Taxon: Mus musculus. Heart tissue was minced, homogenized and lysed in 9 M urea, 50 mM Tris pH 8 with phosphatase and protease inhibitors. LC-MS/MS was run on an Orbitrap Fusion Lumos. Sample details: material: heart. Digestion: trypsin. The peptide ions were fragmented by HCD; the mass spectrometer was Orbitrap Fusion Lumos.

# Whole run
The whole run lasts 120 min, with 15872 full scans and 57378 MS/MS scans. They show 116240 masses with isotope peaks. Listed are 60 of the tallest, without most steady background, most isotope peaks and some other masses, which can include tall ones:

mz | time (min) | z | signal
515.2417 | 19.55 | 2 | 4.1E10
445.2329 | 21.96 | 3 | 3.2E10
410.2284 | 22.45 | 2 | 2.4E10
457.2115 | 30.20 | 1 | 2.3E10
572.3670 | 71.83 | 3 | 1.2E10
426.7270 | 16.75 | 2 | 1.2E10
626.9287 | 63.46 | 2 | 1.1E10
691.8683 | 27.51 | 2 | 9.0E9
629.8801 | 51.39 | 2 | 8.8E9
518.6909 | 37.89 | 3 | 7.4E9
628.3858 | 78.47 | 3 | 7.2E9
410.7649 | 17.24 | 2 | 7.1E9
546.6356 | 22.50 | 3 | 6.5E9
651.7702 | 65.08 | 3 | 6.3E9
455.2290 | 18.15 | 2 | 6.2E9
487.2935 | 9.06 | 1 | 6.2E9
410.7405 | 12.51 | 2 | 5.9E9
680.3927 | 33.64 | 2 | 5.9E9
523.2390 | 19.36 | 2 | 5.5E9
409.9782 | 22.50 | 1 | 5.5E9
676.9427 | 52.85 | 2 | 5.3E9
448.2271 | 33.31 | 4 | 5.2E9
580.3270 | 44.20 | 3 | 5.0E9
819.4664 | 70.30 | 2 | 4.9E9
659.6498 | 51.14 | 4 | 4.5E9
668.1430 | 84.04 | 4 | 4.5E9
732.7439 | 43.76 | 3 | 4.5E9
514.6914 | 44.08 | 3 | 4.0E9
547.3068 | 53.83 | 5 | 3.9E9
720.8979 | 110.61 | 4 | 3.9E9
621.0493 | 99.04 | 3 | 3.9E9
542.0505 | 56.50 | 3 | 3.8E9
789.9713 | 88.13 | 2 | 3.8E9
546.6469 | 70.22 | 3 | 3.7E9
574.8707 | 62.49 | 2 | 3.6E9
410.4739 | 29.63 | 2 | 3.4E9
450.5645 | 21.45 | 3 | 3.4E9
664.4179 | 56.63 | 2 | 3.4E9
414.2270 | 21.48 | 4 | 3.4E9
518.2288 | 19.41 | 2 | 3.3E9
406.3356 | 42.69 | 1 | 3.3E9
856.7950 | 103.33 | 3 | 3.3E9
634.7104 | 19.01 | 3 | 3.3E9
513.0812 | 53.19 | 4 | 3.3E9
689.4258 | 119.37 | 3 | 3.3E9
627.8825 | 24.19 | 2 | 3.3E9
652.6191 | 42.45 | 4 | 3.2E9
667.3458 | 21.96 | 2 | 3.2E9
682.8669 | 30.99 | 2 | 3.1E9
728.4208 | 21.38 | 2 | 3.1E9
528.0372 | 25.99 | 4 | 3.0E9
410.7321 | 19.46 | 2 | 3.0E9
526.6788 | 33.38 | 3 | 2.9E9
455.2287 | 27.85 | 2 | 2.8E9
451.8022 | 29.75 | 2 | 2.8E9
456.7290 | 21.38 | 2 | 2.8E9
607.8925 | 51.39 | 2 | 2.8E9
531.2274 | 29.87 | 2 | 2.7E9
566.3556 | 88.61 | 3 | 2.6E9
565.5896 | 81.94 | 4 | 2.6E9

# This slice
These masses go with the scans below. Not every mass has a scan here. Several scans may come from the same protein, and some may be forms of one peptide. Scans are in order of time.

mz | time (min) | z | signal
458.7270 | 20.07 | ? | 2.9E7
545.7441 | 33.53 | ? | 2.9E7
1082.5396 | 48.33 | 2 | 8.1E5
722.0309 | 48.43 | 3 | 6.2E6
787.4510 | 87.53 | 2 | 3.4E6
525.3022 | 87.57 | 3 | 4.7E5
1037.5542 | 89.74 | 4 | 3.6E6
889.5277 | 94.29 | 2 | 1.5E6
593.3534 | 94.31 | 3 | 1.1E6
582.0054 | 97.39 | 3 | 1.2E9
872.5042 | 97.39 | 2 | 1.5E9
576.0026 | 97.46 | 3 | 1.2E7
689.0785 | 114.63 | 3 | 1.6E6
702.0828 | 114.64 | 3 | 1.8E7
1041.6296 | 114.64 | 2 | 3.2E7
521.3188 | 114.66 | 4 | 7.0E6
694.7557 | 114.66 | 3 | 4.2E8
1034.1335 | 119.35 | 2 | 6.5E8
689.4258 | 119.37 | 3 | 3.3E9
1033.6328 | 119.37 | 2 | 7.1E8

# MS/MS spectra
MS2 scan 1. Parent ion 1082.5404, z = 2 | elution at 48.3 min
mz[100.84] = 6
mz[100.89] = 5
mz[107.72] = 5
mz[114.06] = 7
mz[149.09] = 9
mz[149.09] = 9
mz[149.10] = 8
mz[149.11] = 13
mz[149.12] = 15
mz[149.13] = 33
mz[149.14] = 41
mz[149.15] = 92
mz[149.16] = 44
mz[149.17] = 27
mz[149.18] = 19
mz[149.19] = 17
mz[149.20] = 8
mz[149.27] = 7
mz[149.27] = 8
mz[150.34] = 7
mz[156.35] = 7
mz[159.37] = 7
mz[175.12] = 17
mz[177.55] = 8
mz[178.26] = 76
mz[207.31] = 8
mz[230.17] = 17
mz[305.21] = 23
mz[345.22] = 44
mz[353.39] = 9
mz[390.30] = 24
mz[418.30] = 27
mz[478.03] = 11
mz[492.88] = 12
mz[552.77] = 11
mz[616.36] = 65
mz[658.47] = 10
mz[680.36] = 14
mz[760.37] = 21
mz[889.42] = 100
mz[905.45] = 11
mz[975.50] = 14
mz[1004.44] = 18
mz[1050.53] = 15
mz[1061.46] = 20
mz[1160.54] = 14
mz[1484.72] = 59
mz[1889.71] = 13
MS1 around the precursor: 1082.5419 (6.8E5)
Fragment matches:
* 175.12 = y1
* 345.22 = y3
* 760.37 = y6
* 889.42 = y7
* 1004.44 = y8
* 1061.46 = y9
* 1160.54 = y10
* 1484.72 = y13
* 418.30 = b1
* 680.36 = b3
* 616.36 = b3-64
* 390.30 = a1
* 1050.53 = precursor-64(2+)
* 305.21 = tag ion
Sequences that fit: {"(+304.21)-IM(+15.99)DPNIVGN(+0.98)EHYDVAR": "99%"}
Protein: ATP synthase F(1) complex catalytic subunit beta, mitochondrial (Atp5f1b, P56480)

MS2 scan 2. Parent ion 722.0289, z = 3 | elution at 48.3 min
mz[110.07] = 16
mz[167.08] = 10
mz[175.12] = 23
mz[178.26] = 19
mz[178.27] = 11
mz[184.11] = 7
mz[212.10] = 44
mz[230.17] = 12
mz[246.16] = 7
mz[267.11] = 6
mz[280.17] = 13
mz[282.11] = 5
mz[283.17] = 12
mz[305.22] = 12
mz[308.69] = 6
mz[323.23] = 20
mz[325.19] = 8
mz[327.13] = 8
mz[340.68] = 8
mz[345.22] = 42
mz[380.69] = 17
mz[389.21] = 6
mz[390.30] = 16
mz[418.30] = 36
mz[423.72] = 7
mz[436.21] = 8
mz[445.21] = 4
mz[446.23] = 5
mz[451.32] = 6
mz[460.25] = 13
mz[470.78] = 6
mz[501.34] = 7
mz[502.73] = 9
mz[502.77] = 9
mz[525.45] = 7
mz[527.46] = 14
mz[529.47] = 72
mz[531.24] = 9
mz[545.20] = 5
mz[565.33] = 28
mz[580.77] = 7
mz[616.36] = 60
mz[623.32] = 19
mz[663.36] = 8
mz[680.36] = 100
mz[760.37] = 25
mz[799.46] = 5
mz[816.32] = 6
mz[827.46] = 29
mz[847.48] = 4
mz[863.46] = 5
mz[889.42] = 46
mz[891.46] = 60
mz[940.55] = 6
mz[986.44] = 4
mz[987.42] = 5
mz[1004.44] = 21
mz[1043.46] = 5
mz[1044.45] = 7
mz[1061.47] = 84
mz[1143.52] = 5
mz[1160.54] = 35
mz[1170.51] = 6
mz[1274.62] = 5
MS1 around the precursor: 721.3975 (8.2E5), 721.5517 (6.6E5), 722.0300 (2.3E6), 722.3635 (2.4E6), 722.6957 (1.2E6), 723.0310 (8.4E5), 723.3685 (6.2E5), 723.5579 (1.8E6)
The same neutral mass as scan 1, at another charge and at about the same time. The peaks in common include that scan's b3, y1, y3, y6, y7, y8, y9 and y10.
Fragment matches:
* 175.12 = y1
* 246.16 = y2
* 345.22 = y3
* 460.25 = y4
* 623.32 = y5
* 760.37 = y6
* 380.69 = y6(2+)
* 889.42 = y7
* 445.21 = y7(2+)
* 1004.44 = y8
* 1061.47 = y9
* 531.24 = y9(2+)
* 1160.54 = y10
* 580.77 = y10(2+)
* 418.30 = b1
* 565.33 = b2
* 680.36 = b3
* 891.46 = b5
* 436.21 = y7-18(2+)
* 986.44 = y8-18
* 987.42 = y8-17
* 1043.46 = y9-18
* 1143.52 = y10-17
* 501.34 = b2-64
* 616.36 = b3-64
* 827.46 = b5-64
* 940.55 = b6-64
* 390.30 = a1
* 863.46 = a5
* 184.11 = internal-PN-28
* 212.10 = internal-PN
* 267.11 = internal-EH
* 325.19 = internal-PNI
* 327.13 = internal-DPN
* 545.20 = internal-N(+0.98)EHY
* 110.07 = H immonium
* 305.22 = tag ion
Sequences that fit: {"(+304.21)-IM(+15.99)DPNIVGN(+0.98)EHYDVAR": "99%"}
Protein: ATP synthase F(1) complex catalytic subunit beta, mitochondrial (Atp5f1b, P56480)

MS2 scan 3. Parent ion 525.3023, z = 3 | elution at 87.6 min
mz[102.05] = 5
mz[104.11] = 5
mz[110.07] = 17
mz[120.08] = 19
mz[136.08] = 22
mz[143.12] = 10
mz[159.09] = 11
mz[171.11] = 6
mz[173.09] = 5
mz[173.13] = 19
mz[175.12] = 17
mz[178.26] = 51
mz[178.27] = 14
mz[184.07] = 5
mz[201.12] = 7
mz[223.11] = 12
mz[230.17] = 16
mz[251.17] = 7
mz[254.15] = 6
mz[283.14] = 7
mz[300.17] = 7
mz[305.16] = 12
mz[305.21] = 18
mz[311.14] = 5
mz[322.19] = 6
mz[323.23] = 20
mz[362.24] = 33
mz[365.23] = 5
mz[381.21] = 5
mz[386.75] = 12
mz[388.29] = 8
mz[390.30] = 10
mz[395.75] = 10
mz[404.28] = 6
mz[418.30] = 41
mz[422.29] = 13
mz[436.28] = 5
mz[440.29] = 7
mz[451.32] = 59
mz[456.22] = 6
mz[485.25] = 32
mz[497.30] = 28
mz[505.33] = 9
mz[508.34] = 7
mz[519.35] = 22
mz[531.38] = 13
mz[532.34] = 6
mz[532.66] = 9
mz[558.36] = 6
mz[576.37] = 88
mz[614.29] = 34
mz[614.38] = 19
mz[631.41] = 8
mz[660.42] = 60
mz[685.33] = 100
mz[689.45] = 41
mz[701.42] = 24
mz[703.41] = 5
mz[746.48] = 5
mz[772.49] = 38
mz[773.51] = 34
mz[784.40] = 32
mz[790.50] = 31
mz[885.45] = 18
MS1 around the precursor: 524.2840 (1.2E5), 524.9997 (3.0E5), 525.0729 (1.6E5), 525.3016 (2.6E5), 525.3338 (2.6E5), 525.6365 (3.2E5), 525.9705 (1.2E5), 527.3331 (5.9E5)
Fragment matches:
* 175.12 = y1
* 322.19 = y2
* 485.25 = y3
* 614.29 = y4
* 685.33 = y5
* 784.40 = y6
* 885.45 = y7
* 418.30 = b1
* 519.35 = b2
* 576.37 = b3
* 689.45 = b4
* 790.50 = b5
* 305.16 = y2-17
* 558.36 = b3-18
* 772.49 = b5-18
* 390.30 = a1
* 143.12 = internal-GL-28
* 171.11 = internal-GL
* 173.13 = internal-TV-28
* 201.12 = internal-TV
* 283.14 = internal-YF-28
* 311.14 = internal-YF
* 102.05 = E immonium
* 120.08 = F immonium
* 136.08 = Y immonium
* 305.21 = tag ion
Sequences that fit: {"(+304.21)-LTGLTVAEYFR": "99%"}
Protein: ATP synthase F(1) complex catalytic subunit beta, mitochondrial (Atp5f1b, P56480)

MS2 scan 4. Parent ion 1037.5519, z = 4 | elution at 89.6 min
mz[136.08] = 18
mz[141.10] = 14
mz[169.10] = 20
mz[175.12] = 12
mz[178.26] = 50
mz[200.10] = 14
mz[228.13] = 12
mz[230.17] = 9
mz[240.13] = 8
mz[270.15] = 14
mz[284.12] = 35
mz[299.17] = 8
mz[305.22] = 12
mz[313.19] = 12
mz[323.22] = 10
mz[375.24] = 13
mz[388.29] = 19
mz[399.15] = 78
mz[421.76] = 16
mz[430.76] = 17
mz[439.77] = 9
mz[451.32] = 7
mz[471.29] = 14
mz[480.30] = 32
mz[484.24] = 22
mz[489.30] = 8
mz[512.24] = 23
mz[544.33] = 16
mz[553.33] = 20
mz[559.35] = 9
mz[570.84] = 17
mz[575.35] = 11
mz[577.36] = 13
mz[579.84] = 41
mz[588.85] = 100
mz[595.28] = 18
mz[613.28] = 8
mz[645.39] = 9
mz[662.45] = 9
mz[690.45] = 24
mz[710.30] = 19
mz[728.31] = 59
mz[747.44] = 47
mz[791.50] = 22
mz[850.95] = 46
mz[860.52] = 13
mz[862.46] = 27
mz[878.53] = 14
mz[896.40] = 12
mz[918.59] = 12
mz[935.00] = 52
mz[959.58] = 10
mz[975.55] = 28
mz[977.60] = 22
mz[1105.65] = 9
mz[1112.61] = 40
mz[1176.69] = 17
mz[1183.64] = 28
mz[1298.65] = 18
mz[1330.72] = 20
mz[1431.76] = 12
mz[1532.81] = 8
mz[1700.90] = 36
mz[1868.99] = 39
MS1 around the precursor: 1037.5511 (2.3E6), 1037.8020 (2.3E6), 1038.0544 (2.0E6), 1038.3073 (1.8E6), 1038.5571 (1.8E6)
Fragment matches:
* 175.12 = y1
* 375.24 = y3
* 575.35 = y5
* 747.44 = y7
* 862.46 = y8
* 975.55 = y9
* 1112.61 = y10
* 1183.64 = y11
* 1330.72 = y12
* 1431.76 = y13
* 1532.81 = y14
* 1700.90 = y16
* 850.95 = y16(2+)
* 1868.99 = y18
* 935.00 = y18(2+)
* 1298.65 = y25(2+)
* 577.36 = b3
* 690.45 = b4
* 791.50 = b5
* 878.53 = b6
* 439.77 = b6(2+)
* 977.60 = b7
* 489.30 = b7(2+)
* 1105.65 = b8
* 553.33 = b8(2+)
* 1176.69 = b9
* 588.85 = b9(2+)
* 645.39 = b10(2+)
* 559.35 = b3-18
* 430.76 = b6-18(2+)
* 959.58 = b7-18
* 480.30 = b7-18(2+)
* 544.33 = b8-18(2+)
* 579.84 = b9-18(2+)
* 662.45 = a4
* 141.10 = internal-PA-28
* 169.10 = internal-PA
* 200.10 = internal-QA
* 228.13 = internal-VQ
* 240.13 = internal-APA
* 270.15 = internal-PAT
* 284.12 = internal-PAD
* 299.17 = internal-VQA
* 313.19 = internal-QAI
* 399.15 = internal-PADD
* 512.24 = internal-PADDL
* 613.28 = internal-PADDLT
* 136.08 = Y immonium
* 305.22 = tag ion
Sequences that fit: {"K(+304.21)GSITSVQAIYVPADDLTDPAPATTFAHLDATTVLSR": "98%"}
Protein: ATP synthase F(1) complex catalytic subunit beta, mitochondrial (Atp5f1b, P56480)

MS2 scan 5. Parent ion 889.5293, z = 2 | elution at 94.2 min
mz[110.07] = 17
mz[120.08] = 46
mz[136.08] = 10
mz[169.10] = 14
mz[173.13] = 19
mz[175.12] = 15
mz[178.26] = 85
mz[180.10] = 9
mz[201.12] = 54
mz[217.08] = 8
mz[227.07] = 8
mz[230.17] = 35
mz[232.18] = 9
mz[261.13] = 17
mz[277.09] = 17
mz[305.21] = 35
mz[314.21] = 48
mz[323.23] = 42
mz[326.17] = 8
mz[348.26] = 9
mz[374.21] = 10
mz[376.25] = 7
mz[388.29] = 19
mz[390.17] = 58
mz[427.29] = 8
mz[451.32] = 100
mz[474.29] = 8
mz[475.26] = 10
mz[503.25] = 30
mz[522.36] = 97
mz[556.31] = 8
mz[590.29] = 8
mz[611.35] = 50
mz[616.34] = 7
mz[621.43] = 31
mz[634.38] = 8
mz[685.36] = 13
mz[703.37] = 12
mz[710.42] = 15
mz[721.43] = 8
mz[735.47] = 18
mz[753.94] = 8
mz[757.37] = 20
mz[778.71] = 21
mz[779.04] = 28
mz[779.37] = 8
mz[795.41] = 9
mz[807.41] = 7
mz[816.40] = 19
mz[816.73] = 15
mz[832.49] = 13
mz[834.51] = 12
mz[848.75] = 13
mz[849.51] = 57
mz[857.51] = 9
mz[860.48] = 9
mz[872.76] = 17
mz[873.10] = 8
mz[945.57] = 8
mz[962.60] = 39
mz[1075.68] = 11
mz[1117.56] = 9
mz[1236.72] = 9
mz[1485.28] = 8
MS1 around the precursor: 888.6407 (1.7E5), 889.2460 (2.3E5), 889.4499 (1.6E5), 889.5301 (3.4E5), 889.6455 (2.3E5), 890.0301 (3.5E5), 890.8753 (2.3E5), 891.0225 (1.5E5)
Fragment matches:
* 451.32 = y1
* 522.36 = y2
* 621.43 = y3
* 735.47 = y4
* 849.51 = y5
* 962.60 = y6
* 1075.68 = y7
* 201.12 = b2
* 314.21 = b3
* 427.29 = b4
* 703.37 = b6
* 832.49 = y5-17
* 945.57 = y6-17
* 556.31 = b5-18
* 685.36 = b6-18
* 173.13 = a2
* 374.21 = internal-LIM(+15.99)
* 390.17 = internal-IM(+15.99)E
* 503.25 = internal-LIM(+15.99)E
* 305.21 = tag ion
Sequences that fit: {"TVLIM(+15.99)ELINNVAK(+304.21)": "99%"}
Protein: ATP synthase F(1) complex catalytic subunit beta, mitochondrial (Atp5f1b, P56480)

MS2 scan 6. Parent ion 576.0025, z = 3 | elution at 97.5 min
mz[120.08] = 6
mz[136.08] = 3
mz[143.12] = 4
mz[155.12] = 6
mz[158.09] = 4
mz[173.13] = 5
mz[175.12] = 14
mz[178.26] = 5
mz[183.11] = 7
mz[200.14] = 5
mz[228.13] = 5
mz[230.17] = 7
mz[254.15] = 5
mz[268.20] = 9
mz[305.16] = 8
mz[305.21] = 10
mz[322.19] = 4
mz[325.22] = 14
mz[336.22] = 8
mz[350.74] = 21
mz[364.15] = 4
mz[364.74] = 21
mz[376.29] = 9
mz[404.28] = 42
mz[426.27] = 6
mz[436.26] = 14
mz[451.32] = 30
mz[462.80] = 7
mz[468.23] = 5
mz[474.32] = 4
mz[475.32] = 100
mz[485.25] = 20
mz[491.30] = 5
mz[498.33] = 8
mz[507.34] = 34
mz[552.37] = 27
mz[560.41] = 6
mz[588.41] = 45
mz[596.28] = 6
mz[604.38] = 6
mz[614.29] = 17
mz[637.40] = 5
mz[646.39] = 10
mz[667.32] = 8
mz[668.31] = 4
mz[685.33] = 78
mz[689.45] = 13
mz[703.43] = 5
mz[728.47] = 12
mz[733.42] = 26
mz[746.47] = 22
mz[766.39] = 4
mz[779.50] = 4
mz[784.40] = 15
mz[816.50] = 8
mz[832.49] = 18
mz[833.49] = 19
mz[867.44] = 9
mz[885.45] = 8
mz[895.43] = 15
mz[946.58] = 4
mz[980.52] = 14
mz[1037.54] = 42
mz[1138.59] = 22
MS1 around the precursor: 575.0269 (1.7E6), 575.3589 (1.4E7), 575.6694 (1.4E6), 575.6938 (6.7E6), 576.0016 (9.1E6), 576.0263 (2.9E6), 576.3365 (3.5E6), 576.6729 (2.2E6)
Relative to scan 3, the neutral mass is about 152.10 Da heavier. Shared peaks include that scan's y1, y2, y3, y4, y5 and y6. Shifted by that mass: that scan's y7 to 1037.54 (y9 here).
Fragment matches:
* 175.12 = y1
* 322.19 = y2
* 485.25 = y3
* 614.29 = y4
* 685.33 = y5
* 784.40 = y6
* 867.44 = y7
* 980.52 = y8
* 1037.54 = y9
* 1138.59 = y10
* 404.28 = b1
* 475.32 = b2
* 588.41 = b3
* 689.45 = b4
* 746.47 = b5
* 158.09 = y1-17
* 305.16 = y2-17
* 468.23 = y3-17
* 596.28 = y4-18
* 667.32 = y5-18
* 668.31 = y5-17
* 766.39 = y6-18
* 728.47 = b5-18
* 376.29 = a1
* 560.41 = a3
* 155.12 = internal-T(-18.01)V-28
* 183.11 = internal-T(-18.01)V
* 254.15 = internal-GLT(-18.01)
* 364.15 = internal-AEY
* 120.08 = F immonium
* 136.08 = Y immonium
* 305.21 = tag ion
Sequences that fit: {"(+304.21)-VALTGLT(-18.01)VAEYFR": "80%"}
Protein: ATP synthase F(1) complex catalytic subunit beta, mitochondrial (Atp5f1b, P56480), if the peptide is right

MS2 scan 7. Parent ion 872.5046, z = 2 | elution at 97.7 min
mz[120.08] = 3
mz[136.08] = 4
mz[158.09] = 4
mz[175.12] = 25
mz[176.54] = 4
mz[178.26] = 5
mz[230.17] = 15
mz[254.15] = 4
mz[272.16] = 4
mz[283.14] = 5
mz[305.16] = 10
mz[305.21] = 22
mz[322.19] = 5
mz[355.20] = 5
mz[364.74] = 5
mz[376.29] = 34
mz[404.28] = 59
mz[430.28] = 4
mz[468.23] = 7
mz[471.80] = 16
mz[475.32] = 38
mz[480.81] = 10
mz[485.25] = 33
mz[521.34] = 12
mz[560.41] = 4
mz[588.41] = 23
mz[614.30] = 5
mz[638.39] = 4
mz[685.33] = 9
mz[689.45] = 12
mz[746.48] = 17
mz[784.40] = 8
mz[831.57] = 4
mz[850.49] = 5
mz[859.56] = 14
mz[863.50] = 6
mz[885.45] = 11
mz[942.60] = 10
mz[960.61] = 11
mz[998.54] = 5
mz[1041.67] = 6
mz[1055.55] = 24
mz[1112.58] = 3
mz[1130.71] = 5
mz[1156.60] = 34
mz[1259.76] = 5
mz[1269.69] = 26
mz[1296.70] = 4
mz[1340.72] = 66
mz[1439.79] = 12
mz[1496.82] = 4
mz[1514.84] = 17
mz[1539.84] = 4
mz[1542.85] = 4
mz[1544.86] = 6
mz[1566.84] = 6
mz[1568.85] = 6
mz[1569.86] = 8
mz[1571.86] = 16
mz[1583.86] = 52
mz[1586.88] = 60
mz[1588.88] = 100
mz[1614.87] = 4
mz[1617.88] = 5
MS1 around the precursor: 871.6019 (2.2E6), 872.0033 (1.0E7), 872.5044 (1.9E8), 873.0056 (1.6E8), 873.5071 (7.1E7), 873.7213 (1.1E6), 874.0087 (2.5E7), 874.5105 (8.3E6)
Relative to scan 3, this peptide measures about 170.11 Da heavier. Shared peaks include scan 3's y1, y2, y3, y4, y5, y6 and y7. Shifted by that mass: scan 3's b1 to 588.41 (b3 here), b2 to 689.45 (b4 here), b3 to 746.48 (b5 here), b4 to 859.56 (b6 here), b5 to 960.61 (b7 here).
Fragment matches:
* 175.12 = y1
* 322.19 = y2
* 485.25 = y3
* 614.30 = y4
* 685.33 = y5
* 784.40 = y6
* 885.45 = y7
* 998.54 = y8
* 1055.55 = y9
* 1156.60 = y10
* 1269.69 = y11
* 1340.72 = y12
* 404.28 = b1
* 475.32 = b2
* 588.41 = b3
* 689.45 = b4
* 746.48 = b5
* 859.56 = b6
* 960.61 = b7
* 1130.71 = b9
* 1259.76 = b10
* 158.09 = y1-17
* 305.16 = y2-17
* 468.23 = y3-17
* 942.60 = b7-18
* 1041.67 = b8-18
* 376.29 = a1
* 560.41 = a3
* 831.57 = a6
* 863.50 = precursor-18(2+)
* 254.15 = internal-LTG-18
* 272.16 = internal-LTG
* 120.08 = F immonium
* 136.08 = Y immonium
* 305.21 = tag ion
Sequences that fit: {"(+304.21)-VALTGLTVAEYFR": "99%"}
Protein: ATP synthase F(1) complex catalytic subunit beta, mitochondrial (Atp5f1b, P56480)

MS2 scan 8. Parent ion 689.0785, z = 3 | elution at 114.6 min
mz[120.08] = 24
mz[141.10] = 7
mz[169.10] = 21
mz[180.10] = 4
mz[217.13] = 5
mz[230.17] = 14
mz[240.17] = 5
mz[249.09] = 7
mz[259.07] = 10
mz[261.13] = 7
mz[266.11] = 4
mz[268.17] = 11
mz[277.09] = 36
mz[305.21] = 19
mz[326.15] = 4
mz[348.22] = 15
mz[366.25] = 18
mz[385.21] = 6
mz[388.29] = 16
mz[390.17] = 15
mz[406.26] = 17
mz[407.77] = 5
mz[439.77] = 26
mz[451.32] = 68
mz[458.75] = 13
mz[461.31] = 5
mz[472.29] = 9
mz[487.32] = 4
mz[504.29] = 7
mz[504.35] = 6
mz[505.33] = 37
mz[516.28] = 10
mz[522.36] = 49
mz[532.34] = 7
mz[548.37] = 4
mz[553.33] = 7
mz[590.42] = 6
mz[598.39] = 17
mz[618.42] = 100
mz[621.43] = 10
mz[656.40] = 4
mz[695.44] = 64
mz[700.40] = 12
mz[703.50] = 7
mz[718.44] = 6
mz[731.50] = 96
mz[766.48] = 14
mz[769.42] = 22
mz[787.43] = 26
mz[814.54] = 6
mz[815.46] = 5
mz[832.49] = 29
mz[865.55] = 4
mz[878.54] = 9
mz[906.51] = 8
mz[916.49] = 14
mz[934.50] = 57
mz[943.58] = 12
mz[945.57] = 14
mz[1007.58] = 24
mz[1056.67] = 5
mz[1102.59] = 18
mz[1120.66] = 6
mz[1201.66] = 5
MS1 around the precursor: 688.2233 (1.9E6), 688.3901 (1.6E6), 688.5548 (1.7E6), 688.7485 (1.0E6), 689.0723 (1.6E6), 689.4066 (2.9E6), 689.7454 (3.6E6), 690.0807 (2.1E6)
Relative to scan 5, the neutral mass is about 287.17 Da heavier. Recurring here: scan 5's y1, y2 and y3.
Fragment matches:
* 451.32 = y1
* 522.36 = y2
* 621.43 = y3
* 718.44 = y4
* 832.49 = y5
* 945.57 = y6
* 406.26 = b1
* 505.33 = b2
* 618.42 = b3
* 731.50 = b4
* 878.54 = b5
* 1007.58 = b6
* 1120.66 = b7
* 504.35 = y2-18
* 815.46 = y5-17
* 487.32 = b2-18
* 943.58 = b6-64
* 1056.67 = b7-64
* 590.42 = a3
* 703.50 = a4
* 249.09 = internal-M(+15.99)E-28
* 259.07 = internal-M(+15.99)E-18
* 261.13 = internal-IM(+15.99)
* 277.09 = internal-M(+15.99)E
* 390.17 = internal-IM(+15.99)E
* 305.21 = tag ion
Sequences that fit: {"(+304.21)-TVLIM(+15.99)ELINN(-17.03)VAK(+304.21)": "55%", "(+304.21)-TVLIM(+15.99)ELIN(-17.03)NVAK(+304.21)": "20%"}
Protein: ATP synthase F(1) complex catalytic subunit beta, mitochondrial (Atp5f1b, P56480), if the peptide is right

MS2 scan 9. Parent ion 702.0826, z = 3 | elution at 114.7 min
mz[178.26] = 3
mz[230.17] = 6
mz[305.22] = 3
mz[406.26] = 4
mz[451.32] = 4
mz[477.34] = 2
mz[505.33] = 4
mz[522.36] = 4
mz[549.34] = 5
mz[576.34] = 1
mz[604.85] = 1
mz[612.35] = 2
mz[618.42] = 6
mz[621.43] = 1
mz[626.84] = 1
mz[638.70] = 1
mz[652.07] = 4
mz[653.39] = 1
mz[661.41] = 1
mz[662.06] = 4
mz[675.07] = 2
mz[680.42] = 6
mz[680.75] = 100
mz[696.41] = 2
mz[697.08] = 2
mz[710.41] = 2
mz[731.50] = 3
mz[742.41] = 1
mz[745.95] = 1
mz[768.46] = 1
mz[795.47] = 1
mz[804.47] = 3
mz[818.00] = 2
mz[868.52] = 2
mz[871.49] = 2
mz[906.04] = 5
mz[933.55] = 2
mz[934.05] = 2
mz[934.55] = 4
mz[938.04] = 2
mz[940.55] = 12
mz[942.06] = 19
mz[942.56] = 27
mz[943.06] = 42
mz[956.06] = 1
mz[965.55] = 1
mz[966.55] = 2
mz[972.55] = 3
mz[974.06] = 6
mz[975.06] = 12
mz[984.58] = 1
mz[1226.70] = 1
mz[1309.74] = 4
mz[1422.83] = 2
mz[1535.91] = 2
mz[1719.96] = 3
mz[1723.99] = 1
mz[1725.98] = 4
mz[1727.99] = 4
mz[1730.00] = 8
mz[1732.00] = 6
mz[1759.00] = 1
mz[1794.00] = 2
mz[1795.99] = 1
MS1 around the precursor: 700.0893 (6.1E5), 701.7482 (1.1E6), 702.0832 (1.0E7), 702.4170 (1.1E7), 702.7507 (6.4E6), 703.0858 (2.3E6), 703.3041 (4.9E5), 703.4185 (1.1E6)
Fragment matches: no ion series assigned
Sequences that fit: no confident match

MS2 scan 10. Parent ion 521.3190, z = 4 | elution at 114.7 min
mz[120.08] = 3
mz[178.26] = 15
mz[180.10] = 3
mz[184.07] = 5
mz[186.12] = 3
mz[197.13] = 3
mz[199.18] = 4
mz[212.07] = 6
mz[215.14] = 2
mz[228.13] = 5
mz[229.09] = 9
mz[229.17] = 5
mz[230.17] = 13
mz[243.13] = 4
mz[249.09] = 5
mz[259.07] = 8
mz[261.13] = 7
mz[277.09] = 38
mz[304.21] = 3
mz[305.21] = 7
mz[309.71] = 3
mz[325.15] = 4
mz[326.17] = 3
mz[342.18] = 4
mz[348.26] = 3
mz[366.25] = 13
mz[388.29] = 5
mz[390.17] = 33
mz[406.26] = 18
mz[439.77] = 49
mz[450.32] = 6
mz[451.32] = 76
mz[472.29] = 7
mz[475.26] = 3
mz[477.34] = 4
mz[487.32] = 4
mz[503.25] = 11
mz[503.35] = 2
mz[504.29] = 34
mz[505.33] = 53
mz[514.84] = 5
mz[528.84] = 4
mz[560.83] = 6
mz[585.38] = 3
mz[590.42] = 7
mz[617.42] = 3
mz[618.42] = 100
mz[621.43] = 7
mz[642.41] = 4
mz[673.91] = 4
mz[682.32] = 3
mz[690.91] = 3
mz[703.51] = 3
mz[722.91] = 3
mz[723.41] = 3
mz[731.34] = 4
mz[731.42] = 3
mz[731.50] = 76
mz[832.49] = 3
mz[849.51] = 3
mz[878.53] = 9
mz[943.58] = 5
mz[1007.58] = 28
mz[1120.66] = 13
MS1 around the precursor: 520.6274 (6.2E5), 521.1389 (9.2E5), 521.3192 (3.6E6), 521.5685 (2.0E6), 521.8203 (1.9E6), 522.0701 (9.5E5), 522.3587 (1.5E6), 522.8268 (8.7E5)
Relative to scan 5, the neutral mass is about 304.20 Da heavier. Recurring here: scan 5's y1, y3 and y5. Shifted by that mass: scan 5's b2 to 505.33, b3 to 618.42, b4 to 731.50, b6 to 1007.58.
Fragment matches:
* 451.32 = y1
* 621.43 = y3
* 849.51 = y5
* 406.26 = b1
* 505.33 = b2
* 618.42 = b3
* 731.50 = b4
* 878.53 = b5
* 1007.58 = b6
* 1120.66 = b7
* 832.49 = y5-17
* 487.32 = b2-18
* 943.58 = b6-64
* 477.34 = a2
* 590.42 = a3
* 703.51 = a4
* 215.14 = internal-EL-28
* 228.13 = internal-IN
* 229.09 = internal-NN
* 243.13 = internal-EL
* 249.09 = internal-M(+15.99)E-28
* 259.07 = internal-M(+15.99)E-18
* 261.13 = internal-IM(+15.99)
* 277.09 = internal-M(+15.99)E
* 342.18 = internal-INN
* 390.17 = internal-IM(+15.99)E
* 503.25 = internal-LIM(+15.99)E
* 305.21 = tag ion
Sequences that fit: {"(+304.21)-TVLIM(+15.99)ELINNVAK(+304.21)": "99%"}
Protein: ATP synthase F(1) complex catalytic subunit beta, mitochondrial (Atp5f1b, P56480)

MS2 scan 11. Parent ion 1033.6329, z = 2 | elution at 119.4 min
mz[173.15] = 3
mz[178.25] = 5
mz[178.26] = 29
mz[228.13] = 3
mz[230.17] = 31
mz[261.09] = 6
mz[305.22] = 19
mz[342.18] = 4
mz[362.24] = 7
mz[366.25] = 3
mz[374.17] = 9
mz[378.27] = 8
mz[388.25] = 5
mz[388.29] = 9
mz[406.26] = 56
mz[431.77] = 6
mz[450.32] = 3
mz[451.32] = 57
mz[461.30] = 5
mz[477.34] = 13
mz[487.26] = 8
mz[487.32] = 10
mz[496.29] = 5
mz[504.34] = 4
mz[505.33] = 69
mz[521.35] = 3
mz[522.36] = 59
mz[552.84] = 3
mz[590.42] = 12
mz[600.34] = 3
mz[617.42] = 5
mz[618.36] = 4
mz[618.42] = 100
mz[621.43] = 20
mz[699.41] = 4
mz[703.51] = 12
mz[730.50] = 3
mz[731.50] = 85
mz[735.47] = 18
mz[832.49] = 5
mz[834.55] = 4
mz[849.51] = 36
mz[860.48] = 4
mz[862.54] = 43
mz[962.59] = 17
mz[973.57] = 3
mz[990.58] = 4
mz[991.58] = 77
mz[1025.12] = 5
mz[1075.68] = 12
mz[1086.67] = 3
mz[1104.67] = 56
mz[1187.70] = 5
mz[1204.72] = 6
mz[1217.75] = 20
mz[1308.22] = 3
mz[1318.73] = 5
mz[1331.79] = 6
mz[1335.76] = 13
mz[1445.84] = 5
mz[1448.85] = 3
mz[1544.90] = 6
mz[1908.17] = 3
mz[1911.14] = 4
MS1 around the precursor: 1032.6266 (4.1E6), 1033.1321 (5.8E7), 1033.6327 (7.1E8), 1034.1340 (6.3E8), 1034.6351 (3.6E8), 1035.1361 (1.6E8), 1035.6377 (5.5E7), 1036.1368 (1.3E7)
Relative to scan 10, the neutral mass is about 16.00 Da lighter. The peaks in common include that scan's b1, b2, b3, b4, y1, y3 and y5. Shifted by that mass: scan 10's b5 to 862.54, b6 to 991.58, b7 to 1104.67.
Fragment matches:
* 451.32 = y1
* 522.36 = y2
* 621.43 = y3
* 735.47 = y4
* 849.51 = y5
* 962.59 = y6
* 1075.68 = y7
* 1204.72 = y8
* 1335.76 = y9
* 1448.85 = y10
* 406.26 = b1
* 505.33 = b2
* 618.42 = b3
* 731.50 = b4
* 862.54 = b5
* 991.58 = b6
* 1104.67 = b7
* 1217.75 = b8
* 1331.79 = b9
* 1445.84 = b10
* 1544.90 = b11
* 832.49 = y5-17
* 1187.70 = y8-17
* 1318.73 = y9-17
* 487.32 = b2-18
* 973.57 = b6-18
* 1086.67 = b7-18
* 378.27 = a1
* 477.34 = a2
* 590.42 = a3
* 703.51 = a4
* 834.55 = a5
* 1025.12 = precursor-17(2+)
* 228.13 = internal-IN
* 261.09 = internal-ME
* 342.18 = internal-INN
* 374.17 = internal-IME
* 487.26 = internal-LIME
* 305.22 = tag ion
Sequences that fit: {"(+304.21)-TVLIMELINNVAK(+304.21)": "99%"}
Protein: ATP synthase F(1) complex catalytic subunit beta, mitochondrial (Atp5f1b, P56480)

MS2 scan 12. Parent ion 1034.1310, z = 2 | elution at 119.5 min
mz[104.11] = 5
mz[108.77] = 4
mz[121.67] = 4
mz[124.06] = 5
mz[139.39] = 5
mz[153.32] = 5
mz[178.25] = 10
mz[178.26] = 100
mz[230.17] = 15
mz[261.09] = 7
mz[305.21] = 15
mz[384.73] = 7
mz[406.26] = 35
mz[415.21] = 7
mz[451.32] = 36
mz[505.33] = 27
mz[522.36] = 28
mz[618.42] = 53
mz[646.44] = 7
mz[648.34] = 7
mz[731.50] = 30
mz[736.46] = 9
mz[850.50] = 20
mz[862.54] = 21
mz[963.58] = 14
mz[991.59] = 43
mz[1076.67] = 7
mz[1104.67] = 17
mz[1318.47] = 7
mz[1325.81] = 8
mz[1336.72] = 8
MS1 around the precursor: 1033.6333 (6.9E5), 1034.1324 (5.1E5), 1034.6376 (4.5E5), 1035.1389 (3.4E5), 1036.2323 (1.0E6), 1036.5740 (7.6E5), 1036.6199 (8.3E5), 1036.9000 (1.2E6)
Relative to scan 11, the neutral mass is about 1.00 Da heavier. The peaks in common include scan 11's b2, b3, b4, b5, b6, b7, y1 and y2. Shifted by that mass: that scan's y5 to 850.50, y6 to 963.58, y7 to 1076.67.
Fragment matches:
* 451.32 = y1
* 522.36 = y2
* 850.50 = y5
* 963.58 = y6
* 1076.67 = y7
* 406.26 = b1
* 505.33 = b2
* 618.42 = b3
* 731.50 = b4
* 862.54 = b5
* 991.59 = b6
* 1104.67 = b7
* 261.09 = internal-ME
* 305.21 = tag ion
Sequences that fit: {"(+304.21)-TVLIMELINN(+0.98)VAK(+304.21)": "65%", "(+304.21)-TVLIMELIN(+0.98)NVAK(+304.21)": "15%"}
Protein: ATP synthase F(1) complex catalytic subunit beta, mitochondrial (Atp5f1b, P56480)

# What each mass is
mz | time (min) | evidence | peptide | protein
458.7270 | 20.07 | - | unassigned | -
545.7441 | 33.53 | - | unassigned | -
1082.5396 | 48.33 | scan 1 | (+304.21)-IM(+15.99)DPNIVGN(+0.98)EHYDVAR | Atp5f1b
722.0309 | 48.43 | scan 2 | (+304.21)-IM(+15.99)DPNIVGN(+0.98)EHYDVAR | Atp5f1b
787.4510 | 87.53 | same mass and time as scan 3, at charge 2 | (+304.21)-LTGLTVAEYFR | Atp5f1b
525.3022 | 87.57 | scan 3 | (+304.21)-LTGLTVAEYFR | Atp5f1b
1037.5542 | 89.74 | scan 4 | K(+304.21)GSITSVQAIYVPADDLTDPAPATTFAHLDATTVLSR | Atp5f1b
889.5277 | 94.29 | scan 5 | TVLIM(+15.99)ELINNVAK(+304.21) | Atp5f1b
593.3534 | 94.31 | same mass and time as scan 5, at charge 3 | TVLIM(+15.99)ELINNVAK(+304.21) | Atp5f1b
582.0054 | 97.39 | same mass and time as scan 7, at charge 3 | (+304.21)-VALTGLTVAEYFR | Atp5f1b
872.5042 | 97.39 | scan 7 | (+304.21)-VALTGLTVAEYFR | Atp5f1b
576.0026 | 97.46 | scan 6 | (+304.21)-VALTGLT(-18.01)VAEYFR (uncertain) | Atp5f1b, if the peptide is right
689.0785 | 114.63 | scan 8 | (+304.21)-TVLIM(+15.99)ELINN(-17.03)VAK(+304.21) (uncertain) | Atp5f1b, if the peptide is right
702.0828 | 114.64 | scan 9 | unassigned | -
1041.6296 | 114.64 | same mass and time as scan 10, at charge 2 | (+304.21)-TVLIM(+15.99)ELINNVAK(+304.21) | Atp5f1b
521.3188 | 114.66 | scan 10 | (+304.21)-TVLIM(+15.99)ELINNVAK(+304.21) | Atp5f1b
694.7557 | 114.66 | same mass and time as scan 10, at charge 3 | (+304.21)-TVLIM(+15.99)ELINNVAK(+304.21) | Atp5f1b
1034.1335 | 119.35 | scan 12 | (+304.21)-TVLIMELINN(+0.98)VAK(+304.21) (site uncertain) | Atp5f1b
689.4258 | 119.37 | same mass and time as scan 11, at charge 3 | (+304.21)-TVLIMELINNVAK(+304.21) | Atp5f1b
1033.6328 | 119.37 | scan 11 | (+304.21)-TVLIMELINNVAK(+304.21) | Atp5f1b

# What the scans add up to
- Scans 1, 2, 3, 4, 5, 7, 10, 11 and 12: 5 peptides of ATP synthase F(1) complex catalytic subunit beta, mitochondrial (Atp5f1b, P56480). These scans cover residues 213-225, 282-294, 351-387 and 407-422 of its 529 residues. Scans 6 and 8 may belong here too.